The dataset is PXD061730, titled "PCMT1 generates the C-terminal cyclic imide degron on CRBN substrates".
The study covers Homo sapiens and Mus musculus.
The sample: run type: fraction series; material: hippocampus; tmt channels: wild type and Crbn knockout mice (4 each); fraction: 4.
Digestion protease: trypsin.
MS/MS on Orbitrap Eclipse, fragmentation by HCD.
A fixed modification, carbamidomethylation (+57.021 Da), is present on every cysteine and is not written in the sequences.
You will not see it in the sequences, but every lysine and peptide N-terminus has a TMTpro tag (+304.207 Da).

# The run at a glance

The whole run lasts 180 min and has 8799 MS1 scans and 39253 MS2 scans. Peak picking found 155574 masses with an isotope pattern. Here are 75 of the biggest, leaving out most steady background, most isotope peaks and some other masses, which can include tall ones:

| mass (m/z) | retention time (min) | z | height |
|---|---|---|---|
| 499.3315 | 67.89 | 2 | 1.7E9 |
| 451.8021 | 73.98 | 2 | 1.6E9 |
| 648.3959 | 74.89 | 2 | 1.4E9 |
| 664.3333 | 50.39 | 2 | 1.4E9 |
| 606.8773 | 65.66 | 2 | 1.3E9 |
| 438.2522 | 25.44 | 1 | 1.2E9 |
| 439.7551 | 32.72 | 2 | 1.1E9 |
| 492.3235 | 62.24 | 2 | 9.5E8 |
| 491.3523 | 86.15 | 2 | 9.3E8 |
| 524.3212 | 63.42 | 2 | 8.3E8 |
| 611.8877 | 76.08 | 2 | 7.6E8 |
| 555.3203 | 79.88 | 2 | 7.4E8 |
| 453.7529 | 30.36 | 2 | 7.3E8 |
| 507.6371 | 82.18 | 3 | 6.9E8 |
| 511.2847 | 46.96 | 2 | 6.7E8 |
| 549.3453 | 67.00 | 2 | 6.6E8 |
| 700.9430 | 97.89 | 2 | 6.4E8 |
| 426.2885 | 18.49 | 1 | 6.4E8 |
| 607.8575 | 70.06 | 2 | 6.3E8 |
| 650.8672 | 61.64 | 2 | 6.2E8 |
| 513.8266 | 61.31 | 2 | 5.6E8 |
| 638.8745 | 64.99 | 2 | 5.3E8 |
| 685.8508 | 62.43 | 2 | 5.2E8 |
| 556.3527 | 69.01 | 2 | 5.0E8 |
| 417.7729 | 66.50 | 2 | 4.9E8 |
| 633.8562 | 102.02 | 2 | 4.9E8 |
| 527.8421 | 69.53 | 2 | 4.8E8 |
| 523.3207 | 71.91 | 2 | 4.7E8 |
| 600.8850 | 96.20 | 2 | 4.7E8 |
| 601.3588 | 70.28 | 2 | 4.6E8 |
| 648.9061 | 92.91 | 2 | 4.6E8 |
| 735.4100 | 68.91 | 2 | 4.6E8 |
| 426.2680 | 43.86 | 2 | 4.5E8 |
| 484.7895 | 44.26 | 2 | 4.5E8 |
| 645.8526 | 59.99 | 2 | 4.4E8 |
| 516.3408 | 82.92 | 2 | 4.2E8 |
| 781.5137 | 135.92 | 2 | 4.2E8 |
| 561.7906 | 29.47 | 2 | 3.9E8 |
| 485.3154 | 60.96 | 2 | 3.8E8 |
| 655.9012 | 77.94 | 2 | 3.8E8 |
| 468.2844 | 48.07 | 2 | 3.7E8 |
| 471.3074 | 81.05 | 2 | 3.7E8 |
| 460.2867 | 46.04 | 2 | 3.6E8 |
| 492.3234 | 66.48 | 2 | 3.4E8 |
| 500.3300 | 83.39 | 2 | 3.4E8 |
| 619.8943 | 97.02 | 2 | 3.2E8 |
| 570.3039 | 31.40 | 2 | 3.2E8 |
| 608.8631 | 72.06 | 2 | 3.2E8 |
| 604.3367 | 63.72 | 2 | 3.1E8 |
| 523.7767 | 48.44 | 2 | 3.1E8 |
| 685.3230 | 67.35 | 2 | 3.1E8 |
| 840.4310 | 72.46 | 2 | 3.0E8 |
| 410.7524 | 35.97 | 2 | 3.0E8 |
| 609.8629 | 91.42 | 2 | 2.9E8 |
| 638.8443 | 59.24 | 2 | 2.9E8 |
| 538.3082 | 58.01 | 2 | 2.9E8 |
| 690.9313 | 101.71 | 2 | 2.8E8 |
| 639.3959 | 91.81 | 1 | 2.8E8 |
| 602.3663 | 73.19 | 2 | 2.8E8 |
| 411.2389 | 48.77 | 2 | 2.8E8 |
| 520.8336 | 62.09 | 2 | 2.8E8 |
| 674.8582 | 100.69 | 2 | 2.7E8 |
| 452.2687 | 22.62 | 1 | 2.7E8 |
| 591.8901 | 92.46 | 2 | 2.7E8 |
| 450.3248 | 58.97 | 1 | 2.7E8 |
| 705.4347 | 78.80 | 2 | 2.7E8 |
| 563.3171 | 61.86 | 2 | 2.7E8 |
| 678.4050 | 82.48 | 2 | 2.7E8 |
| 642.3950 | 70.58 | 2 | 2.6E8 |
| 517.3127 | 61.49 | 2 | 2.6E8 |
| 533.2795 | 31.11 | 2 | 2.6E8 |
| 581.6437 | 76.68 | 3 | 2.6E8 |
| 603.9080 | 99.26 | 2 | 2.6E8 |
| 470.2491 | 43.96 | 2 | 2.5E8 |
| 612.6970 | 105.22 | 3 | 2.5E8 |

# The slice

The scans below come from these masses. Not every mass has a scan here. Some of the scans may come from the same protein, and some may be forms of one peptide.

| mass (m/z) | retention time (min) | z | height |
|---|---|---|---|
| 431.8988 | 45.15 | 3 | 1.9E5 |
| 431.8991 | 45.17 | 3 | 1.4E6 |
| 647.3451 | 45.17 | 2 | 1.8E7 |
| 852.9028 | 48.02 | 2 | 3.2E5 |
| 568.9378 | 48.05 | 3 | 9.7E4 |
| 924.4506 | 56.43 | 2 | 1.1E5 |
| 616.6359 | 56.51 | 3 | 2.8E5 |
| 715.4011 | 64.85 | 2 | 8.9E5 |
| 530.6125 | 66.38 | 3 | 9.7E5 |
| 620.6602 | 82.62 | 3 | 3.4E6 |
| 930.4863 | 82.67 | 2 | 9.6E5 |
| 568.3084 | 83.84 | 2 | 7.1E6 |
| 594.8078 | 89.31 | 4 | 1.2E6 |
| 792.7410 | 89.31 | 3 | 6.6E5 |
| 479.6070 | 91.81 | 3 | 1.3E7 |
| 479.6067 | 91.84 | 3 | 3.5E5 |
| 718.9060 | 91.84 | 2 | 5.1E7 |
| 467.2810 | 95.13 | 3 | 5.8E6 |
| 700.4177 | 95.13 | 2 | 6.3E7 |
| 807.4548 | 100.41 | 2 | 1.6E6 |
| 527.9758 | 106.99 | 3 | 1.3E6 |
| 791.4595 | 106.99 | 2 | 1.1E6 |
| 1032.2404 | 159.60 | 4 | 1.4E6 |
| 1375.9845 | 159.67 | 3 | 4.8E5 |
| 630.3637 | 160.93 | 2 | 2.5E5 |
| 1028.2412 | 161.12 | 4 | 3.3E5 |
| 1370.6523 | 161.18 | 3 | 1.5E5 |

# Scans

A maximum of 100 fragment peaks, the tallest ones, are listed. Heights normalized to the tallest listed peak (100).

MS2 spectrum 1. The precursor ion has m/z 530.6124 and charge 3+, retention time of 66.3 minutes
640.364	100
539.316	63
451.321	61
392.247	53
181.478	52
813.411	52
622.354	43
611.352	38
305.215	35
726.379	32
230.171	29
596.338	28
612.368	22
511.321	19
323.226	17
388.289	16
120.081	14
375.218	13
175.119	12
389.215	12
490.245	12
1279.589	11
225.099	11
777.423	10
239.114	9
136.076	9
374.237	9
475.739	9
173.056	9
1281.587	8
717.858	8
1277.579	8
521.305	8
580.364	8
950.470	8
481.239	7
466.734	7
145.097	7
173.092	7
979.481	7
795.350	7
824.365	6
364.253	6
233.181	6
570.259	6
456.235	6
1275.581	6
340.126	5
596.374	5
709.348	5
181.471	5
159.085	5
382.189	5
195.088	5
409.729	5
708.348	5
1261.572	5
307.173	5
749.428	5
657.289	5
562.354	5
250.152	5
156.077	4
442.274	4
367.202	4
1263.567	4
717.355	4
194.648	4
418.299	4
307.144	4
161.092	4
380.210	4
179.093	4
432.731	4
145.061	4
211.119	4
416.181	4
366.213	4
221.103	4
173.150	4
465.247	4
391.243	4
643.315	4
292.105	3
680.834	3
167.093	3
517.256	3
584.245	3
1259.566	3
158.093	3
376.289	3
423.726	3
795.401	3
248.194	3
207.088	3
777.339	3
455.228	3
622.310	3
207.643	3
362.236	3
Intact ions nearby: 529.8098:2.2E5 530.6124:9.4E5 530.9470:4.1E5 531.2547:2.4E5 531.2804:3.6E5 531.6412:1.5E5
Peptide: SFTHSDCK
Reliability: 0.99
Also possible: n/a
From: Glutamate receptor ionotropic, NMDA 2B (Grin2b, Q01097)
Matched peaks: {"640.364": "b3", "539.316": "b2", "451.321": "y1", "392.247": "b1", "813.411": "y4", "622.354": "b3-H2O", "611.352": "y2", "305.215": "tag ion", "726.379": "y3", "612.368": "a3", "511.321": "a2", "120.081": "imm. F", "389.215": "b4++", "490.245": "b6++", "225.099": "int. HS", "777.423": "b4", "239.114": "int. TH", "475.739": "y5++", "521.305": "b2-H2O", "950.470": "y5", "481.239": "b6-H2O++", "466.734": "y5-H2O++", "979.481": "b6", "364.253": "a1", "570.259": "b7++", "340.126": "int. HSD", "709.348": "y3-NH3", "749.428": "a4", "380.210": "b4-H2O++", "432.731": "b5++", "211.119": "int. TH-CO", "221.103": "int. TH-H2O", "517.256": "y6-H2O++", "423.726": "b5-H2O++", "795.401": "y4-H2O", "207.088": "int. HS-H2O"}

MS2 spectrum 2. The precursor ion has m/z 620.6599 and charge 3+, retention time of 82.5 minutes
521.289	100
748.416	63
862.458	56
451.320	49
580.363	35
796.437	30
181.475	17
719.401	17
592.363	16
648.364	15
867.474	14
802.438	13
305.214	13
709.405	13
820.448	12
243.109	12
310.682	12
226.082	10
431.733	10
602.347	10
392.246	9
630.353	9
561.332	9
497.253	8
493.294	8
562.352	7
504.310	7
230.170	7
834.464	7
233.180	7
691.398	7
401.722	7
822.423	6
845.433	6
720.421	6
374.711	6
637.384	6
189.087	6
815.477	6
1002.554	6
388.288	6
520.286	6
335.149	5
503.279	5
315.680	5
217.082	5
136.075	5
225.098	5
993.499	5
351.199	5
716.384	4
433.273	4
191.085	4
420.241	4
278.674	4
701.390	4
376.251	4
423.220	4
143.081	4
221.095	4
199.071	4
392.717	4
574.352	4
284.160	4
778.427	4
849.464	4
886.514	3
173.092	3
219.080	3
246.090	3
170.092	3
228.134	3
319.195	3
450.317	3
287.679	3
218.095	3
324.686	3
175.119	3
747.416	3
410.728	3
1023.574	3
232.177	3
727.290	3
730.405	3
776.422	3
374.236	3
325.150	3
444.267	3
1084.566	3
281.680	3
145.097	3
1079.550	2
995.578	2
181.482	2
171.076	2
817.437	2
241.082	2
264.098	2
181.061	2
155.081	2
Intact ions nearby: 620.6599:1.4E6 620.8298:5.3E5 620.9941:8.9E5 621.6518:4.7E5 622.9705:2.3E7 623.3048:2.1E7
Peptide: SEVQNMASEEK
Reliability: 0.99
Also possible: n/a
From: Isocitrate dehydrogenase [NAD] subunit, mitochondrial (Idh3b, Q91VA7)
Matched peaks: {"521.289": "b2", "748.416": "b4", "862.458": "b5", "451.320": "y1", "580.363": "y2", "796.437": "y4", "592.363": "a3", "867.474": "y5", "305.214": "tag ion", "709.405": "y3", "243.109": "int. QN", "602.347": "b3-H2O", "392.246": "b1", "493.294": "a2", "562.352": "y2-H2O", "834.464": "a5", "691.398": "y3-H2O", "845.433": "b5-NH3", "720.421": "a4", "189.087": "int. SE-CO", "503.279": "b2-H2O", "217.082": "int. SE", "993.499": "b6", "199.071": "int. SE-H2O", "778.427": "y4-H2O", "849.464": "y5-H2O", "246.090": "int. NM", "228.134": "int. VQ", "218.095": "int. NM-CO", "730.405": "b4-H2O", "281.680": "y2-H2O++"}

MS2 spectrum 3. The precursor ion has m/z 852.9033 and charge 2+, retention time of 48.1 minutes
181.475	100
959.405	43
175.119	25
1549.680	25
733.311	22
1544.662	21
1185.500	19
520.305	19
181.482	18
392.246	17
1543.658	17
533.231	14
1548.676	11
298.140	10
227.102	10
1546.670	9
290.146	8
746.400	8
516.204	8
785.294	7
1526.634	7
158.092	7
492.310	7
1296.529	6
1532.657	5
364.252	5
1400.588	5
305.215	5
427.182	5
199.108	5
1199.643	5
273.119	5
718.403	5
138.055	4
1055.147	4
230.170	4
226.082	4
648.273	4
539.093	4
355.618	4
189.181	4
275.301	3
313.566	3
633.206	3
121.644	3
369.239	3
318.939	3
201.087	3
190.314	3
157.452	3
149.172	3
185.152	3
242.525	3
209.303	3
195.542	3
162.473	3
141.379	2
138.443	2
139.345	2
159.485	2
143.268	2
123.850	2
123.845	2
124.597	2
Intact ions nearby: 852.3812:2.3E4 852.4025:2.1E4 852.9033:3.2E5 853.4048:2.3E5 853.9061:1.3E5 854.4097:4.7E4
Peptide: SQPEPEAENEDR
Reliability: 0.99
Also possible: n/a
From: Ribonuclease P protein subunit p25 (Rpp25, Q91WE3)
Matched peaks: {"959.405": "y8", "175.119": "y1", "733.311": "y6", "1185.500": "y10", "520.305": "b2", "392.246": "b1", "533.231": "y4", "298.140": "int. PEA", "290.146": "y2", "746.400": "b4", "516.204": "y4-NH3", "158.092": "y1-NH3", "492.310": "a2", "1296.529": "y11-NH3", "364.252": "a1", "305.215": "tag ion", "427.182": "int. EPEA", "273.119": "y2-NH3", "718.403": "a4", "648.273": "y11-H2O++"}

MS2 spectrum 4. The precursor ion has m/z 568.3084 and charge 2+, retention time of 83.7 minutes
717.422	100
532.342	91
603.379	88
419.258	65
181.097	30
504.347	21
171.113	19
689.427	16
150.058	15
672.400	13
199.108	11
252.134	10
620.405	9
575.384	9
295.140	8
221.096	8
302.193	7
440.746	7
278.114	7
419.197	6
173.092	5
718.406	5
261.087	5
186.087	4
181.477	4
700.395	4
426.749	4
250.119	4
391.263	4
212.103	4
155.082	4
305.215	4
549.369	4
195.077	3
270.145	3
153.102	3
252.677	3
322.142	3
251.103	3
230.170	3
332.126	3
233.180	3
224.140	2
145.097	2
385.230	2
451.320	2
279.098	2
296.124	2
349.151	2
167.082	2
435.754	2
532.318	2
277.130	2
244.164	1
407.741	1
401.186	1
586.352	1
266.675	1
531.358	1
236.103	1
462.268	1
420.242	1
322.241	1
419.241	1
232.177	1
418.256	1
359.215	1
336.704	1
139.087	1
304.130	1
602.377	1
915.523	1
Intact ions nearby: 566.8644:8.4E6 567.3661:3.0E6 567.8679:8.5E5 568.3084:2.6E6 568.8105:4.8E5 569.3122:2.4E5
Peptide: NIANPTAM
Reliability: 0.99
Also possible: n/a
From: Isocitrate dehydrogenase [NAD] subunit, mitochondrial (Idh3b, Q91VA7)
Matched peaks: {"717.422": "b4", "532.342": "b2", "603.379": "b3", "419.258": "b1", "181.097": "int. PT-H2O", "504.347": "a2", "171.113": "int. PT-CO", "689.427": "a4", "150.058": "y1", "199.108": "int. PT", "252.134": "int. PTA-H2O", "575.384": "a3", "221.096": "y2", "419.197": "y4", "173.092": "int. TA", "186.087": "int. AN", "700.395": "b4-NH3", "391.263": "a1", "212.103": "int. NP", "155.082": "int. TA-H2O", "305.215": "tag ion", "270.145": "int. PTA", "322.142": "y3", "145.097": "int. TA-CO", "401.186": "y4-H2O", "586.352": "b3-NH3", "304.130": "y3-H2O", "915.523": "b6"}

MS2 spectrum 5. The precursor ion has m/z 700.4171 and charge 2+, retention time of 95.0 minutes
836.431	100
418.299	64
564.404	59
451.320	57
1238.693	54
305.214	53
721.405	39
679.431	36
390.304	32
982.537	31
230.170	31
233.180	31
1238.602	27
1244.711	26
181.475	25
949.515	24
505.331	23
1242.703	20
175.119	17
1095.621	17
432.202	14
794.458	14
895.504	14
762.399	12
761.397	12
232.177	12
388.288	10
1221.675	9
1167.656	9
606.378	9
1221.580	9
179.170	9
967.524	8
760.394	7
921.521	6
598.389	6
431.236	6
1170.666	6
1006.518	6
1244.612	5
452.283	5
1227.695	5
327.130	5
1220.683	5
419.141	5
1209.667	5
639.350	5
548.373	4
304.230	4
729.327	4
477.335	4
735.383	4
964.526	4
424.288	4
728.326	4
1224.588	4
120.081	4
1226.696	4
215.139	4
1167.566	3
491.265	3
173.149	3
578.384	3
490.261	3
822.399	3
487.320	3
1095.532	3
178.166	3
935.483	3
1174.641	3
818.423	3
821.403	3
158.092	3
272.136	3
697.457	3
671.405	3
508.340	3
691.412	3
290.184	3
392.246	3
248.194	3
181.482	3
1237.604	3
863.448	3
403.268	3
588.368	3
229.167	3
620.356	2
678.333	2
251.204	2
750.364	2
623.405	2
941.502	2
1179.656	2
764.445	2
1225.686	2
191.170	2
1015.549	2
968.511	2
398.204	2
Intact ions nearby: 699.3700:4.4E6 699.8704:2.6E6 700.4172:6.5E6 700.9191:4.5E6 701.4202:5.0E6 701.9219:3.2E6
Peptide: LSTDDLK
Reliability: 0.98
Also possible: n/a
From: Sodium channel regulatory subunit beta-2 (Scn2b, Q56A07)
Matched peaks: {"836.431": "b5", "418.299": "b1", "564.404": "y2", "451.320": "y1", "305.214": "tag ion", "721.405": "b4", "679.431": "y3", "390.304": "a1", "982.537": "y6", "949.515": "b6", "505.331": "b2", "794.458": "y4", "895.504": "y5", "606.378": "b3", "921.521": "a6", "419.141": "int. STDD", "477.335": "a2", "964.526": "y6-H2O", "578.384": "a3", "487.320": "b2-H2O", "818.423": "b5-H2O", "691.412": "prec-H2O++", "588.368": "b3-H2O"}

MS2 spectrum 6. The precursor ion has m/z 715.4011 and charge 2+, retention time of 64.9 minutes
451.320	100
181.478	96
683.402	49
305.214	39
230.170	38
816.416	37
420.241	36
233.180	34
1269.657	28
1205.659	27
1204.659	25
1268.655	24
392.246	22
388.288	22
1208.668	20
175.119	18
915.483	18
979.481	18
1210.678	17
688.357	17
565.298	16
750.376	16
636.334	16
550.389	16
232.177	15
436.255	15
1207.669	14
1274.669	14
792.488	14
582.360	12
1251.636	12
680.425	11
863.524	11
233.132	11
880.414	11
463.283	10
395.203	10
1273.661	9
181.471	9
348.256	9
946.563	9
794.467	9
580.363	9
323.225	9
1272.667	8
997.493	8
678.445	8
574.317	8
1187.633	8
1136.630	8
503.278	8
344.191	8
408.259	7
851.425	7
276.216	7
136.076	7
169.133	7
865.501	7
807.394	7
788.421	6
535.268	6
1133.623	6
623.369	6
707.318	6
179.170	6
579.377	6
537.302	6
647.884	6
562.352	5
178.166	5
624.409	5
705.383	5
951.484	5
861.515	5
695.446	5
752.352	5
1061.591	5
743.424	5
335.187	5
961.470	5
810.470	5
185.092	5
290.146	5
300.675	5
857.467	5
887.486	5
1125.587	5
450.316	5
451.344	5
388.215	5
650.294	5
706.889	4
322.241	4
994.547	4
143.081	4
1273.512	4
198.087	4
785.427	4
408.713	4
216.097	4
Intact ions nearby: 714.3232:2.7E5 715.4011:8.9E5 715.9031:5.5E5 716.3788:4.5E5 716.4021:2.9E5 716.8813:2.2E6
Peptide: MEANTQK
Reliability: 0.99
Also possible: n/a
From: Ribosomal protein S6 kinase alpha-5 (Rps6ka5, Q8C050)
Matched peaks: {"451.320": "y1", "305.214": "tag ion", "979.481": "b6", "565.298": "b2", "750.376": "b4", "636.334": "b3", "436.255": "b1", "680.425": "y3", "794.467": "y4", "408.259": "a1", "851.425": "b5", "865.501": "y5", "579.377": "y2", "537.302": "a2", "562.352": "y2-NH3", "951.484": "a6", "961.470": "b6-H2O", "706.889": "prec-NH3++", "994.547": "y6"}

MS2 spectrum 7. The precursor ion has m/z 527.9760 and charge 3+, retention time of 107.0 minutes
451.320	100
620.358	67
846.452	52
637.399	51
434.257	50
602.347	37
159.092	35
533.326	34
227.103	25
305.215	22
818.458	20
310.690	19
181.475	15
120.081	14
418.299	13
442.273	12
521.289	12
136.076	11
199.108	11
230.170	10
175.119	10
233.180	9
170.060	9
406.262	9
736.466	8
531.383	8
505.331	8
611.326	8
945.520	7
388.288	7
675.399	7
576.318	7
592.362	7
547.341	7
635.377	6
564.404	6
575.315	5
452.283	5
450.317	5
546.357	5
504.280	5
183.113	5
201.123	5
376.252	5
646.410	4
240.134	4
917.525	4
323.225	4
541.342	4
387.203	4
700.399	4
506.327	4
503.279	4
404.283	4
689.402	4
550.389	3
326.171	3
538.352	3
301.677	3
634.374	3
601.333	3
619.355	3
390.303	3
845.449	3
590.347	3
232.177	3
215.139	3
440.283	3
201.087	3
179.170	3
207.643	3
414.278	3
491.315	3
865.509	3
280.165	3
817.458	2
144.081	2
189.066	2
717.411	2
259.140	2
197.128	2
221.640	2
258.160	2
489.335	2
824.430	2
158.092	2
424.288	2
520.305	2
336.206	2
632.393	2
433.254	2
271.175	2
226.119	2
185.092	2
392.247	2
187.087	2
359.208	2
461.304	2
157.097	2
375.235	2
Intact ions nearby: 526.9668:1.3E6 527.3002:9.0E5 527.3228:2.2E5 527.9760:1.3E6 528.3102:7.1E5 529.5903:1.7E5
Peptide: EVSPEVWK
Reliability: 0.99
Also possible: n/a
From: Acylglycerol kinase, mitochondrial (Agk, Q9ESW4)
Matched peaks: {"451.320": "y1", "620.358": "b3", "846.452": "b5", "637.399": "y2", "434.257": "b1", "602.347": "b3-H2O", "159.092": "imm. W", "533.326": "b2", "227.103": "int. PE", "305.215": "tag ion", "818.458": "a5", "310.690": "y2-NH3++", "199.108": "int. PE-CO", "406.262": "a1", "736.466": "y3", "505.331": "a2", "945.520": "b6", "592.362": "a3", "917.525": "a6", "326.171": "int. PEV", "865.509": "y4", "717.411": "b4", "433.254": "y4++", "185.092": "int. SP", "157.097": "int. SP-CO"}

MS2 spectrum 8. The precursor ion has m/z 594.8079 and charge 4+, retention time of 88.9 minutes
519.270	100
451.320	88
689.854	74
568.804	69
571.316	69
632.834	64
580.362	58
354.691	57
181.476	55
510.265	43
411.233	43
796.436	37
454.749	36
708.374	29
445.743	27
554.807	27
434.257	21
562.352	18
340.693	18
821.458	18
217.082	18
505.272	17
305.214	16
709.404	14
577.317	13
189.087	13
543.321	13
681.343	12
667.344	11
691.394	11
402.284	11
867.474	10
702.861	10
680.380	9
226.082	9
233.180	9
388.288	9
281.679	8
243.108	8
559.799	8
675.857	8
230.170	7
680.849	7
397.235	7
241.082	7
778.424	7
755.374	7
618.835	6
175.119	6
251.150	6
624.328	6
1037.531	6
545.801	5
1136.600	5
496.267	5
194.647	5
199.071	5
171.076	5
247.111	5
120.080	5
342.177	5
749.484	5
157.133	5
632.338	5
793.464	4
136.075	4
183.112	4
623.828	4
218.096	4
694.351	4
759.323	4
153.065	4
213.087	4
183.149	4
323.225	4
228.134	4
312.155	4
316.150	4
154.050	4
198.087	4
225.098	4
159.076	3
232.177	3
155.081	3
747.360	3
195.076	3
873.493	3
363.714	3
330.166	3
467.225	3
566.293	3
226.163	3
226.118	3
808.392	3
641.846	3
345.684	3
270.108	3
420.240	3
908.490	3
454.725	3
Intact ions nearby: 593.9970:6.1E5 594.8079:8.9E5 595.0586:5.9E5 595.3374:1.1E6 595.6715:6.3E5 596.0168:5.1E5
Relative to scan 2, the neutral mass is about 516.24 Da heavier. Recurring here: scan 2's y1, y2, y3, y4 and y5. Moved by the same mass: that scan's b1 to 908.490 (b5 here), b2 to 1037.531 (b6 here).
Peptide: EHHLSEVQNMASEEK
Reliability: 0.99
Also possible: n/a
From: Isocitrate dehydrogenase [NAD] subunit, mitochondrial (Idh3b, Q91VA7)
Matched peaks: {"519.270": "b6++", "451.320": "y1", "689.854": "b9++", "568.804": "b7++", "571.316": "b2", "632.834": "b8++", "580.362": "y2", "354.691": "b3++", "510.265": "b6-H2O++", "411.233": "b4++", "796.436": "y4", "454.749": "b5++", "708.374": "b3", "445.743": "b5-H2O++", "434.257": "b1", "562.352": "y2-H2O", "821.458": "b4", "217.082": "int. SE", "305.214": "tag ion", "709.404": "y3", "189.087": "int. SE-CO", "543.321": "a2", "681.343": "b9-NH3++", "691.394": "y3-H2O", "867.474": "y5", "680.380": "a3", "281.679": "y2-H2O++", "243.108": "int. QN", "559.799": "b7-H2O++", "680.849": "b9-H2O++", "778.424": "y4-H2O", "755.374": "b10++", "251.150": "int. HL", "624.328": "b8-H2O++ M+1", "1037.531": "b6", "1136.600": "b7", "199.071": "int. SE-H2O", "342.177": "int. VQN", "793.464": "a4", "623.828": "b8-H2O++", "228.134": "int. VQ", "312.155": "int. LSE-H2O", "316.150": "int. SEV", "159.076": "int. AS", "330.166": "int. LSE", "467.225": "int. HLSE", "226.163": "y1++", "345.684": "b3-H2O++", "908.490": "b5"}

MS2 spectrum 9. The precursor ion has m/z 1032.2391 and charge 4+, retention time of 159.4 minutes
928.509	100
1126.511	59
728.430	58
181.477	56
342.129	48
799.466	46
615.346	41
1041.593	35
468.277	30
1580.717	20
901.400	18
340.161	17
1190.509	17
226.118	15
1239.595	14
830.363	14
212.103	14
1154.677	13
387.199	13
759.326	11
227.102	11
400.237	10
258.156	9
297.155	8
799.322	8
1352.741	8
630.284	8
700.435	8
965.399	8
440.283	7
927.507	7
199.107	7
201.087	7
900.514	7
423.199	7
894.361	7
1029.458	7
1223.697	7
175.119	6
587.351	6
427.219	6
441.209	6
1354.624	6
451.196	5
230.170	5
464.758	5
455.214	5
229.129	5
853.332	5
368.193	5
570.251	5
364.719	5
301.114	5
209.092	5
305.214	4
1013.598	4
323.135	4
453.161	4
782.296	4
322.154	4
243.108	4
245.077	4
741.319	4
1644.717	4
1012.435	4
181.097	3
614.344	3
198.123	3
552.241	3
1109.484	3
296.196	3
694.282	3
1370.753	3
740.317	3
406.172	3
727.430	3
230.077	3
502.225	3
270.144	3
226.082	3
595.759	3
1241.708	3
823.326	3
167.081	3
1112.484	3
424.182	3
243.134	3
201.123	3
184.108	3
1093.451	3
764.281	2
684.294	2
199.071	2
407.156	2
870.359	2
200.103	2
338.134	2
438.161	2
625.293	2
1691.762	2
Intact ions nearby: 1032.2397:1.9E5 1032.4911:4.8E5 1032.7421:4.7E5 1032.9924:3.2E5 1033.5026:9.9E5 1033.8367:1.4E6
Peptide: YFLAELLSEPNQTENDALEPEDLPQAAEQDEM(ox)R
Reliability: 0.99
Also possible: n/a
From: Somatostatin (Sst, P60041)
Matched peaks: {"928.509": "b5", "1126.511": "y10-CH4SO", "728.430": "b3", "342.129": "int. PED", "799.466": "b4", "615.346": "b2", "1041.593": "b6", "468.277": "b1", "1580.717": "y14-CH4SO", "901.400": "y8-CH4SO", "340.161": "int. PNQ", "1190.509": "y10", "226.118": "int. PQ", "1239.595": "y11-CH4SO", "830.363": "y7-CH4SO", "212.103": "int. PN", "1154.677": "b7", "387.199": "y3-CH4SO", "759.326": "y6-CH4SO", "227.102": "int. EP", "258.156": "y2-CH4SO", "297.155": "int. PQA", "1352.741": "b9-H2O", "630.284": "y5-CH4SO", "700.435": "a3", "965.399": "y8", "440.283": "a1", "199.107": "int. EP-CO", "201.087": "int. AE", "900.514": "a5", "894.361": "y7", "1029.458": "y9-CH4SO", "1223.697": "b8-H2O", "175.119": "y1", "587.351": "a2", "427.219": "int. LSEP", "441.209": "int. PNQT", "1354.624": "y12-CH4SO", "451.196": "y3", "455.214": "int. PEDL", "368.193": "int. PQAA", "570.251": "int. PNQTE", "301.114": "int. NDA", "209.092": "int. EP-H2O", "305.214": "tag ion", "1013.598": "a6", "322.154": "y2", "243.108": "int. NQ", "245.077": "int. ED", "1644.717": "y14", "198.123": "int. PQ-CO", "694.282": "y5", "1370.753": "b9", "230.077": "int. ND", "502.225": "y4-CH4SO", "595.759": "y10++", "1241.708": "b8", "823.326": "y6", "243.134": "int. EL", "201.123": "int. LS", "184.108": "int. PN-CO", "1093.451": "y9", "684.294": "int. PNQTEN", "200.103": "int. QA", "625.293": "int. PQAAEQ"}

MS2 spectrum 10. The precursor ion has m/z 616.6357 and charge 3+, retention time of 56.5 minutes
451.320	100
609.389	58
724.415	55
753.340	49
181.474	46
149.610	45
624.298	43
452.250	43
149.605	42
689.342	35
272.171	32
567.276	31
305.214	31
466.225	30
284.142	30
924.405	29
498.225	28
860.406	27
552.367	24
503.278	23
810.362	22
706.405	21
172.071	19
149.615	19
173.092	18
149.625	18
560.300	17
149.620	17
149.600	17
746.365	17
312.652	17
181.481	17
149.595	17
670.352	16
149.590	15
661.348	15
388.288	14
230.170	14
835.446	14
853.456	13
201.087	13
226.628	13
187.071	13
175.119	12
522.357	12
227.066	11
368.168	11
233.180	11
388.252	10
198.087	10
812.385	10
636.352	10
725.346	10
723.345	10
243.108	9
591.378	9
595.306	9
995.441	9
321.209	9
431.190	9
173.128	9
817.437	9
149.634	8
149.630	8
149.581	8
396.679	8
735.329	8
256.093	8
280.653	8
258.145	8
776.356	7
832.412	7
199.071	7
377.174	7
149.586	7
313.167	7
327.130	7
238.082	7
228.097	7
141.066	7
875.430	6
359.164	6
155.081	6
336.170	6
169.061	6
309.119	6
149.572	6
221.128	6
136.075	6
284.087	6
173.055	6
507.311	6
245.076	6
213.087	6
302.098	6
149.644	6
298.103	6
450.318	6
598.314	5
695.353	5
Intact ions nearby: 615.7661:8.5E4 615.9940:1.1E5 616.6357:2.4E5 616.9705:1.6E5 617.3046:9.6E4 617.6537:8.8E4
Peptide: M(ox)DGEGNAEDGTK
Reliability: 0.99
Also possible: n/a
From: Sodium channel regulatory subunit beta-2 (Scn2b, Q56A07)
Matched peaks: {"451.320": "y1", "609.389": "y3", "724.415": "y4", "753.340": "b4", "624.298": "b3", "452.250": "b1", "689.342": "b4-CH4SO", "567.276": "b2", "305.214": "tag ion", "924.405": "b6", "860.406": "b6-CH4SO", "552.367": "y2", "503.278": "b2-CH4SO", "810.362": "b5", "706.405": "y4-H2O", "560.300": "b3-CH4SO", "746.365": "b5-CH4SO", "835.446": "y5-H2O", "853.456": "y5", "725.346": "a4", "243.108": "int. GNA", "591.378": "y3-H2O", "595.306": "prec-CH4SO+++", "995.441": "b7", "735.329": "b4-H2O", "284.087": "int. DGE-H2O", "302.098": "int. DGE"}

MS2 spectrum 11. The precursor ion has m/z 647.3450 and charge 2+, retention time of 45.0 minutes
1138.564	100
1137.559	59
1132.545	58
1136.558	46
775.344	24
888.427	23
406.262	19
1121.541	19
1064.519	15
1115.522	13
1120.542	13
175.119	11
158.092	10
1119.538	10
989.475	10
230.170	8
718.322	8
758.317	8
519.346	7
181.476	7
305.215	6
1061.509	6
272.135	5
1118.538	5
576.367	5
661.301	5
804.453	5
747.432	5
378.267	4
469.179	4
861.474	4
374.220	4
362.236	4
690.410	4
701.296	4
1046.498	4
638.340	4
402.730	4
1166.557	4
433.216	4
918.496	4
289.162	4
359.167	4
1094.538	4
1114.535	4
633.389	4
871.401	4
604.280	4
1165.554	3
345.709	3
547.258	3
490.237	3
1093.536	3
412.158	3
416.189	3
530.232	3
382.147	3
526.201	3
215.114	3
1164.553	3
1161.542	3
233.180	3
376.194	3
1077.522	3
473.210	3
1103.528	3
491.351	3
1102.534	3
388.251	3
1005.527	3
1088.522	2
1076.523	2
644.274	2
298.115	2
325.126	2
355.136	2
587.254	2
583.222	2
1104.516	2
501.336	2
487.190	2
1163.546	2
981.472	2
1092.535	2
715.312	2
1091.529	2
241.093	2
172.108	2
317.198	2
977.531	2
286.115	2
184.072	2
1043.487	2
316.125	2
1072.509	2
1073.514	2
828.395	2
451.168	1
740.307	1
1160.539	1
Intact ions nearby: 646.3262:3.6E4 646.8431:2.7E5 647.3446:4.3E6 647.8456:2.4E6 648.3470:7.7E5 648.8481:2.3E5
Peptide: TLGGGGGGGSGGR
Reliability: 0.99
Also possible: n/a
From: SRC kinase signaling inhibitor 1 (Srcin1, Q9QWI6)
Matched peaks: {"775.344": "y11", "888.427": "y12", "406.262": "b1", "175.119": "y1", "158.092": "y1-NH3", "718.322": "y10", "758.317": "y11-NH3", "519.346": "b2", "305.215": "tag ion", "272.135": "y3-NH3", "576.367": "b3", "661.301": "y9", "804.453": "b7", "747.432": "b6", "378.267": "a1", "861.474": "b8", "690.410": "b5", "701.296": "y10-NH3", "638.340": "prec-H2O++", "433.216": "y5", "918.496": "b9", "289.162": "y3", "359.167": "y4-NH3", "633.389": "b4", "871.401": "y12-NH3", "604.280": "y8", "547.258": "y7", "490.237": "y6", "416.189": "y5-NH3", "530.232": "y7-NH3", "215.114": "y2-NH3", "376.194": "y4", "473.210": "y6-NH3", "491.351": "a2", "1005.527": "b10", "644.274": "y9-NH3", "587.254": "y8-NH3", "501.336": "b2-H2O", "977.531": "a10"}

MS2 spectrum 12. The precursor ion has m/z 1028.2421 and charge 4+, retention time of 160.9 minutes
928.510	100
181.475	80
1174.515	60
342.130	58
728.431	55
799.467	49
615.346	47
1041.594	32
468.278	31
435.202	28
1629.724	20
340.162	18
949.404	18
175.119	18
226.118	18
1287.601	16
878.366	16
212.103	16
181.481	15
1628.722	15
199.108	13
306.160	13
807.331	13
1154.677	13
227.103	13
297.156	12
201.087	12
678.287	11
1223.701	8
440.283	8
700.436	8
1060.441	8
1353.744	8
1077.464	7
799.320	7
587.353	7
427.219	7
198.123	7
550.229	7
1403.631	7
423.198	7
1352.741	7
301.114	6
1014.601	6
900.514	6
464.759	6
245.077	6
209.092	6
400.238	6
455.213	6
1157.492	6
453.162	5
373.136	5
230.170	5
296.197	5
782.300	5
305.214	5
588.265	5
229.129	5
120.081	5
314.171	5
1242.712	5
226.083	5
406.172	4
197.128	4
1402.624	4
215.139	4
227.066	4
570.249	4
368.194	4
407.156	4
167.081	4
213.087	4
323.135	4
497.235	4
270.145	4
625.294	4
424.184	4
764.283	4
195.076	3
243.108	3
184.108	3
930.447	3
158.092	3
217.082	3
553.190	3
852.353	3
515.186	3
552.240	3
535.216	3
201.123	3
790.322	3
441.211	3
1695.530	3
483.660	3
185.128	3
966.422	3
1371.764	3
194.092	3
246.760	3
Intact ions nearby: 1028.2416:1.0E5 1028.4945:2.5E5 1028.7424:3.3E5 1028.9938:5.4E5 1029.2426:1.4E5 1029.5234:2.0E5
Against scan 9, this peptide measures about 15.99 Da lighter. The peaks in common include that scan's b1, b2, b3, b4, b5, b6, b7 and y1. Shifted by that mass: scan 9's y2 to 306.160, y3 to 435.202, y5 to 678.287, y6 to 807.331, y7 to 878.366.
Peptide: YFLAELLSEPNQTENDALEPEDLPQAAEQDEMR
Reliability: 0.99
Also possible: n/a
From: Somatostatin (Sst, P60041)
Matched peaks: {"928.510": "b5", "1174.515": "y10", "342.130": "int. PED", "728.431": "b3", "799.467": "b4", "615.346": "b2", "1041.594": "b6", "468.278": "b1", "435.202": "y3", "1629.724": "y14 M+1", "340.162": "int. PNQ", "949.404": "y8", "175.119": "y1", "226.118": "int. PQ", "1287.601": "y11", "878.366": "y7", "212.103": "int. PN", "1628.722": "y14", "199.108": "int. EP-CO", "306.160": "y2", "807.331": "y6", "1154.677": "b7", "227.103": "int. EP", "297.156": "int. PQA", "201.087": "int. AE", "678.287": "y5", "1223.701": "b8-H2O", "440.283": "a1", "700.436": "a3", "1060.441": "y9-NH3", "1353.744": "b9-H2O M+1", "1077.464": "y9", "587.353": "a2", "427.219": "int. LSEP", "198.123": "int. PQ-CO", "550.229": "y4", "1403.631": "y12 M+1", "1352.741": "b9-H2O", "301.114": "int. NDA", "900.514": "a5", "245.077": "int. ED", "209.092": "int. EP-H2O", "455.213": "int. PEDL", "1157.492": "y10-NH3", "373.136": "int. EQD", "305.214": "tag ion", "120.081": "imm. F", "314.171": "int. LAE", "1402.624": "y12", "227.066": "int. ED-H2O", "570.249": "int. PNQTE", "368.194": "int. PQAA", "497.235": "int. PQAAE", "625.294": "int. PQAAEQ", "243.108": "int. NQ", "184.108": "int. PN-CO", "158.092": "y1-NH3", "217.082": "int. SE", "201.123": "int. LS", "441.211": "int. PNQT", "185.128": "int. LA"}

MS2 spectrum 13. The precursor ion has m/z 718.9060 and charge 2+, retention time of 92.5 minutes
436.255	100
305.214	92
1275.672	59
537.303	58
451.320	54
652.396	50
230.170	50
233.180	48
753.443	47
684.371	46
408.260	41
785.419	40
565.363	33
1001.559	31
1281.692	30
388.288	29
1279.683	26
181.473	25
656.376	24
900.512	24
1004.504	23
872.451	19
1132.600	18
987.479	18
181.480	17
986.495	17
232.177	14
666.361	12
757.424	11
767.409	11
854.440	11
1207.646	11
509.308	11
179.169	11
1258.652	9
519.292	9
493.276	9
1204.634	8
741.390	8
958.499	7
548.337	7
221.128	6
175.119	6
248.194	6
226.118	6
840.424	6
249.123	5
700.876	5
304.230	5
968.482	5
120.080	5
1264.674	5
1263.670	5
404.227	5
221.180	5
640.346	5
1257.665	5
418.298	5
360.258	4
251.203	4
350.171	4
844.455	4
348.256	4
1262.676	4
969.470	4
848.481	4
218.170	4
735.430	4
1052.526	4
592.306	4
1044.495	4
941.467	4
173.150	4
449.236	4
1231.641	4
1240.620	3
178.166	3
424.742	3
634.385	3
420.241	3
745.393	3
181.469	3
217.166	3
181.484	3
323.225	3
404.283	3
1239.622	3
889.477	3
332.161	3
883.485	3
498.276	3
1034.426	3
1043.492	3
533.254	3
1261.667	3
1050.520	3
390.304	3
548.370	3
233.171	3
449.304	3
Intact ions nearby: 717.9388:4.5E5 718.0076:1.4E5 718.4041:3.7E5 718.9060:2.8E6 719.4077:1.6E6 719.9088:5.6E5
Peptide: MTFTSNK
Reliability: 0.99
Also possible: n/a
From: Cytosolic acyl coenzyme A thioester hydrolase (Acot7, Q91V12) (or a close relative)
Matched peaks: {"436.255": "b1", "305.214": "tag ion", "537.303": "b2", "451.320": "y1", "652.396": "y3", "753.443": "y4", "684.371": "b3", "408.260": "a1", "785.419": "b4", "565.363": "y2", "1001.559": "y6", "656.376": "a3", "900.512": "y5", "872.451": "b5", "986.495": "b6", "666.361": "b3-H2O", "757.424": "a4", "767.409": "b4-H2O", "854.440": "b5-H2O", "509.308": "a2", "519.292": "b2-H2O", "958.499": "a6", "548.337": "y2-NH3", "221.128": "int. TF-CO", "249.123": "int. TF", "968.482": "b6-H2O", "120.080": "imm. F", "350.171": "int. TFT", "844.455": "a5", "969.470": "b6-NH3", "735.430": "y4-H2O", "634.385": "y3-H2O", "332.161": "int. TFT-H2O", "883.485": "y5-NH3"}

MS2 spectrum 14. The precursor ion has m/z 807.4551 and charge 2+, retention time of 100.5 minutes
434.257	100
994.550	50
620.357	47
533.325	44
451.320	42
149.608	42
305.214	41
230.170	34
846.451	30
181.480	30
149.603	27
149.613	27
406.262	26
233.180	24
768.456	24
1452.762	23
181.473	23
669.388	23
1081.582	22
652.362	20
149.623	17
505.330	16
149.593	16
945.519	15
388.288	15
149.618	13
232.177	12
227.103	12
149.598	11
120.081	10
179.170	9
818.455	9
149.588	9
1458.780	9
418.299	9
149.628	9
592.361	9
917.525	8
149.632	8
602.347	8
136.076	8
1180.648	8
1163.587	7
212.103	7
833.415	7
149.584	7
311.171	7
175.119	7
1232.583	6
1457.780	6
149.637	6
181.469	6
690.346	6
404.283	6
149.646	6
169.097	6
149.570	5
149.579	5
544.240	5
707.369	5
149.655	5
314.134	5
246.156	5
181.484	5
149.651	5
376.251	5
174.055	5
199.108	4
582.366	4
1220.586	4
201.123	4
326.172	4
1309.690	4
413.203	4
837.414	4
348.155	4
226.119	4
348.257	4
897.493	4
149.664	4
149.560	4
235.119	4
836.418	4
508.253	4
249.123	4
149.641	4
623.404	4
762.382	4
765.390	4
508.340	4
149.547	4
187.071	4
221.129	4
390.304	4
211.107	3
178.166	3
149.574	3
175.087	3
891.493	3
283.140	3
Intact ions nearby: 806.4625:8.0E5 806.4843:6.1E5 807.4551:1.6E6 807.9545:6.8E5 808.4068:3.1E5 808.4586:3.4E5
Relative to scan 7, this peptide measures about 31.99 Da heavier. Recurring here: scan 7's b1, b2, b3, b5, b6 and y1. Shifted by that mass: that scan's y2 to 669.388, y3 to 768.456, y4 to 897.493.
Peptide: EVSPEVW(diox)K
Reliability: 0.90
Also possible: n/a
From: Acylglycerol kinase, mitochondrial (Agk, Q9ESW4)
Matched peaks: {"434.257": "b1", "994.550": "y5", "620.357": "b3", "533.325": "b2", "451.320": "y1", "305.214": "tag ion", "846.451": "b5", "406.262": "a1", "768.456": "y3", "669.388": "y2", "1081.582": "y6", "652.362": "y2-NH3", "505.330": "a2", "945.519": "b6", "227.103": "int. PE", "818.455": "a5", "592.361": "a3", "917.525": "a6", "602.347": "b3-H2O", "1180.648": "y7", "1163.587": "b7", "544.240": "int. PEVW(diox)", "314.134": "int. SPE", "199.108": "int. PE-CO", "326.172": "int. PEV", "413.203": "int. VSPE", "897.493": "y4"}

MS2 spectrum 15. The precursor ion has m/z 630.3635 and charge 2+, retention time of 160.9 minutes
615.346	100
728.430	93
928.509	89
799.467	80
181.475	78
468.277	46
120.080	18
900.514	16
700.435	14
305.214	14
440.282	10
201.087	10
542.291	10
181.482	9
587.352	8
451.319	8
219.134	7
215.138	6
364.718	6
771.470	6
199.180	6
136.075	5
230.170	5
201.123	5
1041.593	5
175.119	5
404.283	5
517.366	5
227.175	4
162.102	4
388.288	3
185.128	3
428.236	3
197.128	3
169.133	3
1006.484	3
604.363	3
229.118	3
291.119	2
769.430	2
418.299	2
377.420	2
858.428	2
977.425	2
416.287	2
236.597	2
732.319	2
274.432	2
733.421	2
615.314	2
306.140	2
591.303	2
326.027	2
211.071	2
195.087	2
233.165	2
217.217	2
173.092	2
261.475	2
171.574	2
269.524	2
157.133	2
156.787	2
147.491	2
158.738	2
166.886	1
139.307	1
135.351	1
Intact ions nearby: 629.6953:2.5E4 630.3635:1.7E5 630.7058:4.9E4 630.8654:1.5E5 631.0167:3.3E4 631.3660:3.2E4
Against scan 12, the neutral mass is about 2850.23 Da lighter. The peaks in common include that scan's b1, b2, b3, b4, b5 and b6.
Peptide: YFLAELLS
Reliability: 0.95
Also possible: n/a
From: Somatostatin (Sst, P60041)
Matched peaks: {"615.346": "b2", "728.430": "b3", "928.509": "b5", "799.467": "b4", "468.277": "b1", "120.080": "imm. F", "900.514": "a5", "700.435": "a3", "305.214": "tag ion", "440.282": "a1", "201.087": "int. AE", "587.352": "a2", "219.134": "y2", "771.470": "a4", "199.180": "int. LL-CO", "136.075": "imm. Y", "201.123": "y2-H2O", "1041.593": "b6", "227.175": "int. LL", "185.128": "int. LA", "173.092": "int. AE-CO", "157.133": "int. LA-CO"}

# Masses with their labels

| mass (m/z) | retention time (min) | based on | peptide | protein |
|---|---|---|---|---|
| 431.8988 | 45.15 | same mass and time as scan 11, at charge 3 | TLGGGGGGGSGGR | Srcin1 |
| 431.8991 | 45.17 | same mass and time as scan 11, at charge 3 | TLGGGGGGGSGGR | Srcin1 |
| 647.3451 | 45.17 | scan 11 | TLGGGGGGGSGGR | Srcin1 |
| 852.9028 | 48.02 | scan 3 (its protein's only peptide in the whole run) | SQPEPEAENEDR | Rpp25 (rests on one peptide) |
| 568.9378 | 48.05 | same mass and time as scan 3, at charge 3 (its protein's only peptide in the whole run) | SQPEPEAENEDR | Rpp25 (rests on one peptide) |
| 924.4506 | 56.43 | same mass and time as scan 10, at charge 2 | M(ox)DGEGNAEDGTK | Scn2b |
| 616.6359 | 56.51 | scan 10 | M(ox)DGEGNAEDGTK | Scn2b |
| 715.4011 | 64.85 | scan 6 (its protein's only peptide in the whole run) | MEANTQK | Rps6ka5 (rests on one peptide) |
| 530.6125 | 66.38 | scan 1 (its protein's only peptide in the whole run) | SFTHSDCK | Grin2b (rests on one peptide) |
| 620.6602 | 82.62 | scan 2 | SEVQNMASEEK | Idh3b |
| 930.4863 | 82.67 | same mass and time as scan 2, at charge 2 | SEVQNMASEEK | Idh3b |
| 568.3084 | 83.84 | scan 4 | NIANPTAM | Idh3b |
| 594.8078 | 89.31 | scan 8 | EHHLSEVQNMASEEK | Idh3b |
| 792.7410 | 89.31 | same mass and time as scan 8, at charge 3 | EHHLSEVQNMASEEK | Idh3b |
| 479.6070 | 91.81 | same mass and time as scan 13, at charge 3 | MTFTSNK | Acot7 (or a close relative) |
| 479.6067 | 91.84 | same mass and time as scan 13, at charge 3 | MTFTSNK | Acot7 (or a close relative) |
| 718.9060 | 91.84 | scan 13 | MTFTSNK | Acot7 (or a close relative) |
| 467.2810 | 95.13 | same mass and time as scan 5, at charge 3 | LSTDDLK | Scn2b |
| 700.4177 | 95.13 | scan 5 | LSTDDLK | Scn2b |
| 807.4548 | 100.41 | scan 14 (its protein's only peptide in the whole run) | EVSPEVW(diox)K | Agk (rests on one peptide) |
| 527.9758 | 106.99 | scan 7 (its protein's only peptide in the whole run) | EVSPEVWK | Agk (rests on one peptide) |
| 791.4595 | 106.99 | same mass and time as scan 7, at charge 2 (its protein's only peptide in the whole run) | EVSPEVWK | Agk (rests on one peptide) |
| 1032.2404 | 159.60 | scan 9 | YFLAELLSEPNQTENDALEPEDLPQAAEQDEM(ox)R | Sst |
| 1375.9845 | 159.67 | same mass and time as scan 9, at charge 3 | YFLAELLSEPNQTENDALEPEDLPQAAEQDEM(ox)R | Sst |
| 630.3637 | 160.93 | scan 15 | YFLAELLS | Sst |
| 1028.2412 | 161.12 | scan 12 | YFLAELLSEPNQTENDALEPEDLPQAAEQDEMR | Sst |
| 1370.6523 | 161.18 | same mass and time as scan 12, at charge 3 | YFLAELLSEPNQTENDALEPEDLPQAAEQDEMR | Sst |

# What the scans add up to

- Scans 2, 4 and 8: 3 peptides of Isocitrate dehydrogenase [NAD] subunit, mitochondrial (Idh3b, Q91VA7). These scans cover residues 81-95 and 317-324 of its 384 residues.
- Scans 5 and 10: 2 peptides of Sodium channel regulatory subunit beta-2 (Scn2b, Q56A07). These scans cover residues 191-197 and 204-215 of its 215 residues.
- Scans 9, 12 and 15: 2 peptides of Somatostatin (Sst, P60041). These scans cover residues 51-83 of its 116 residues.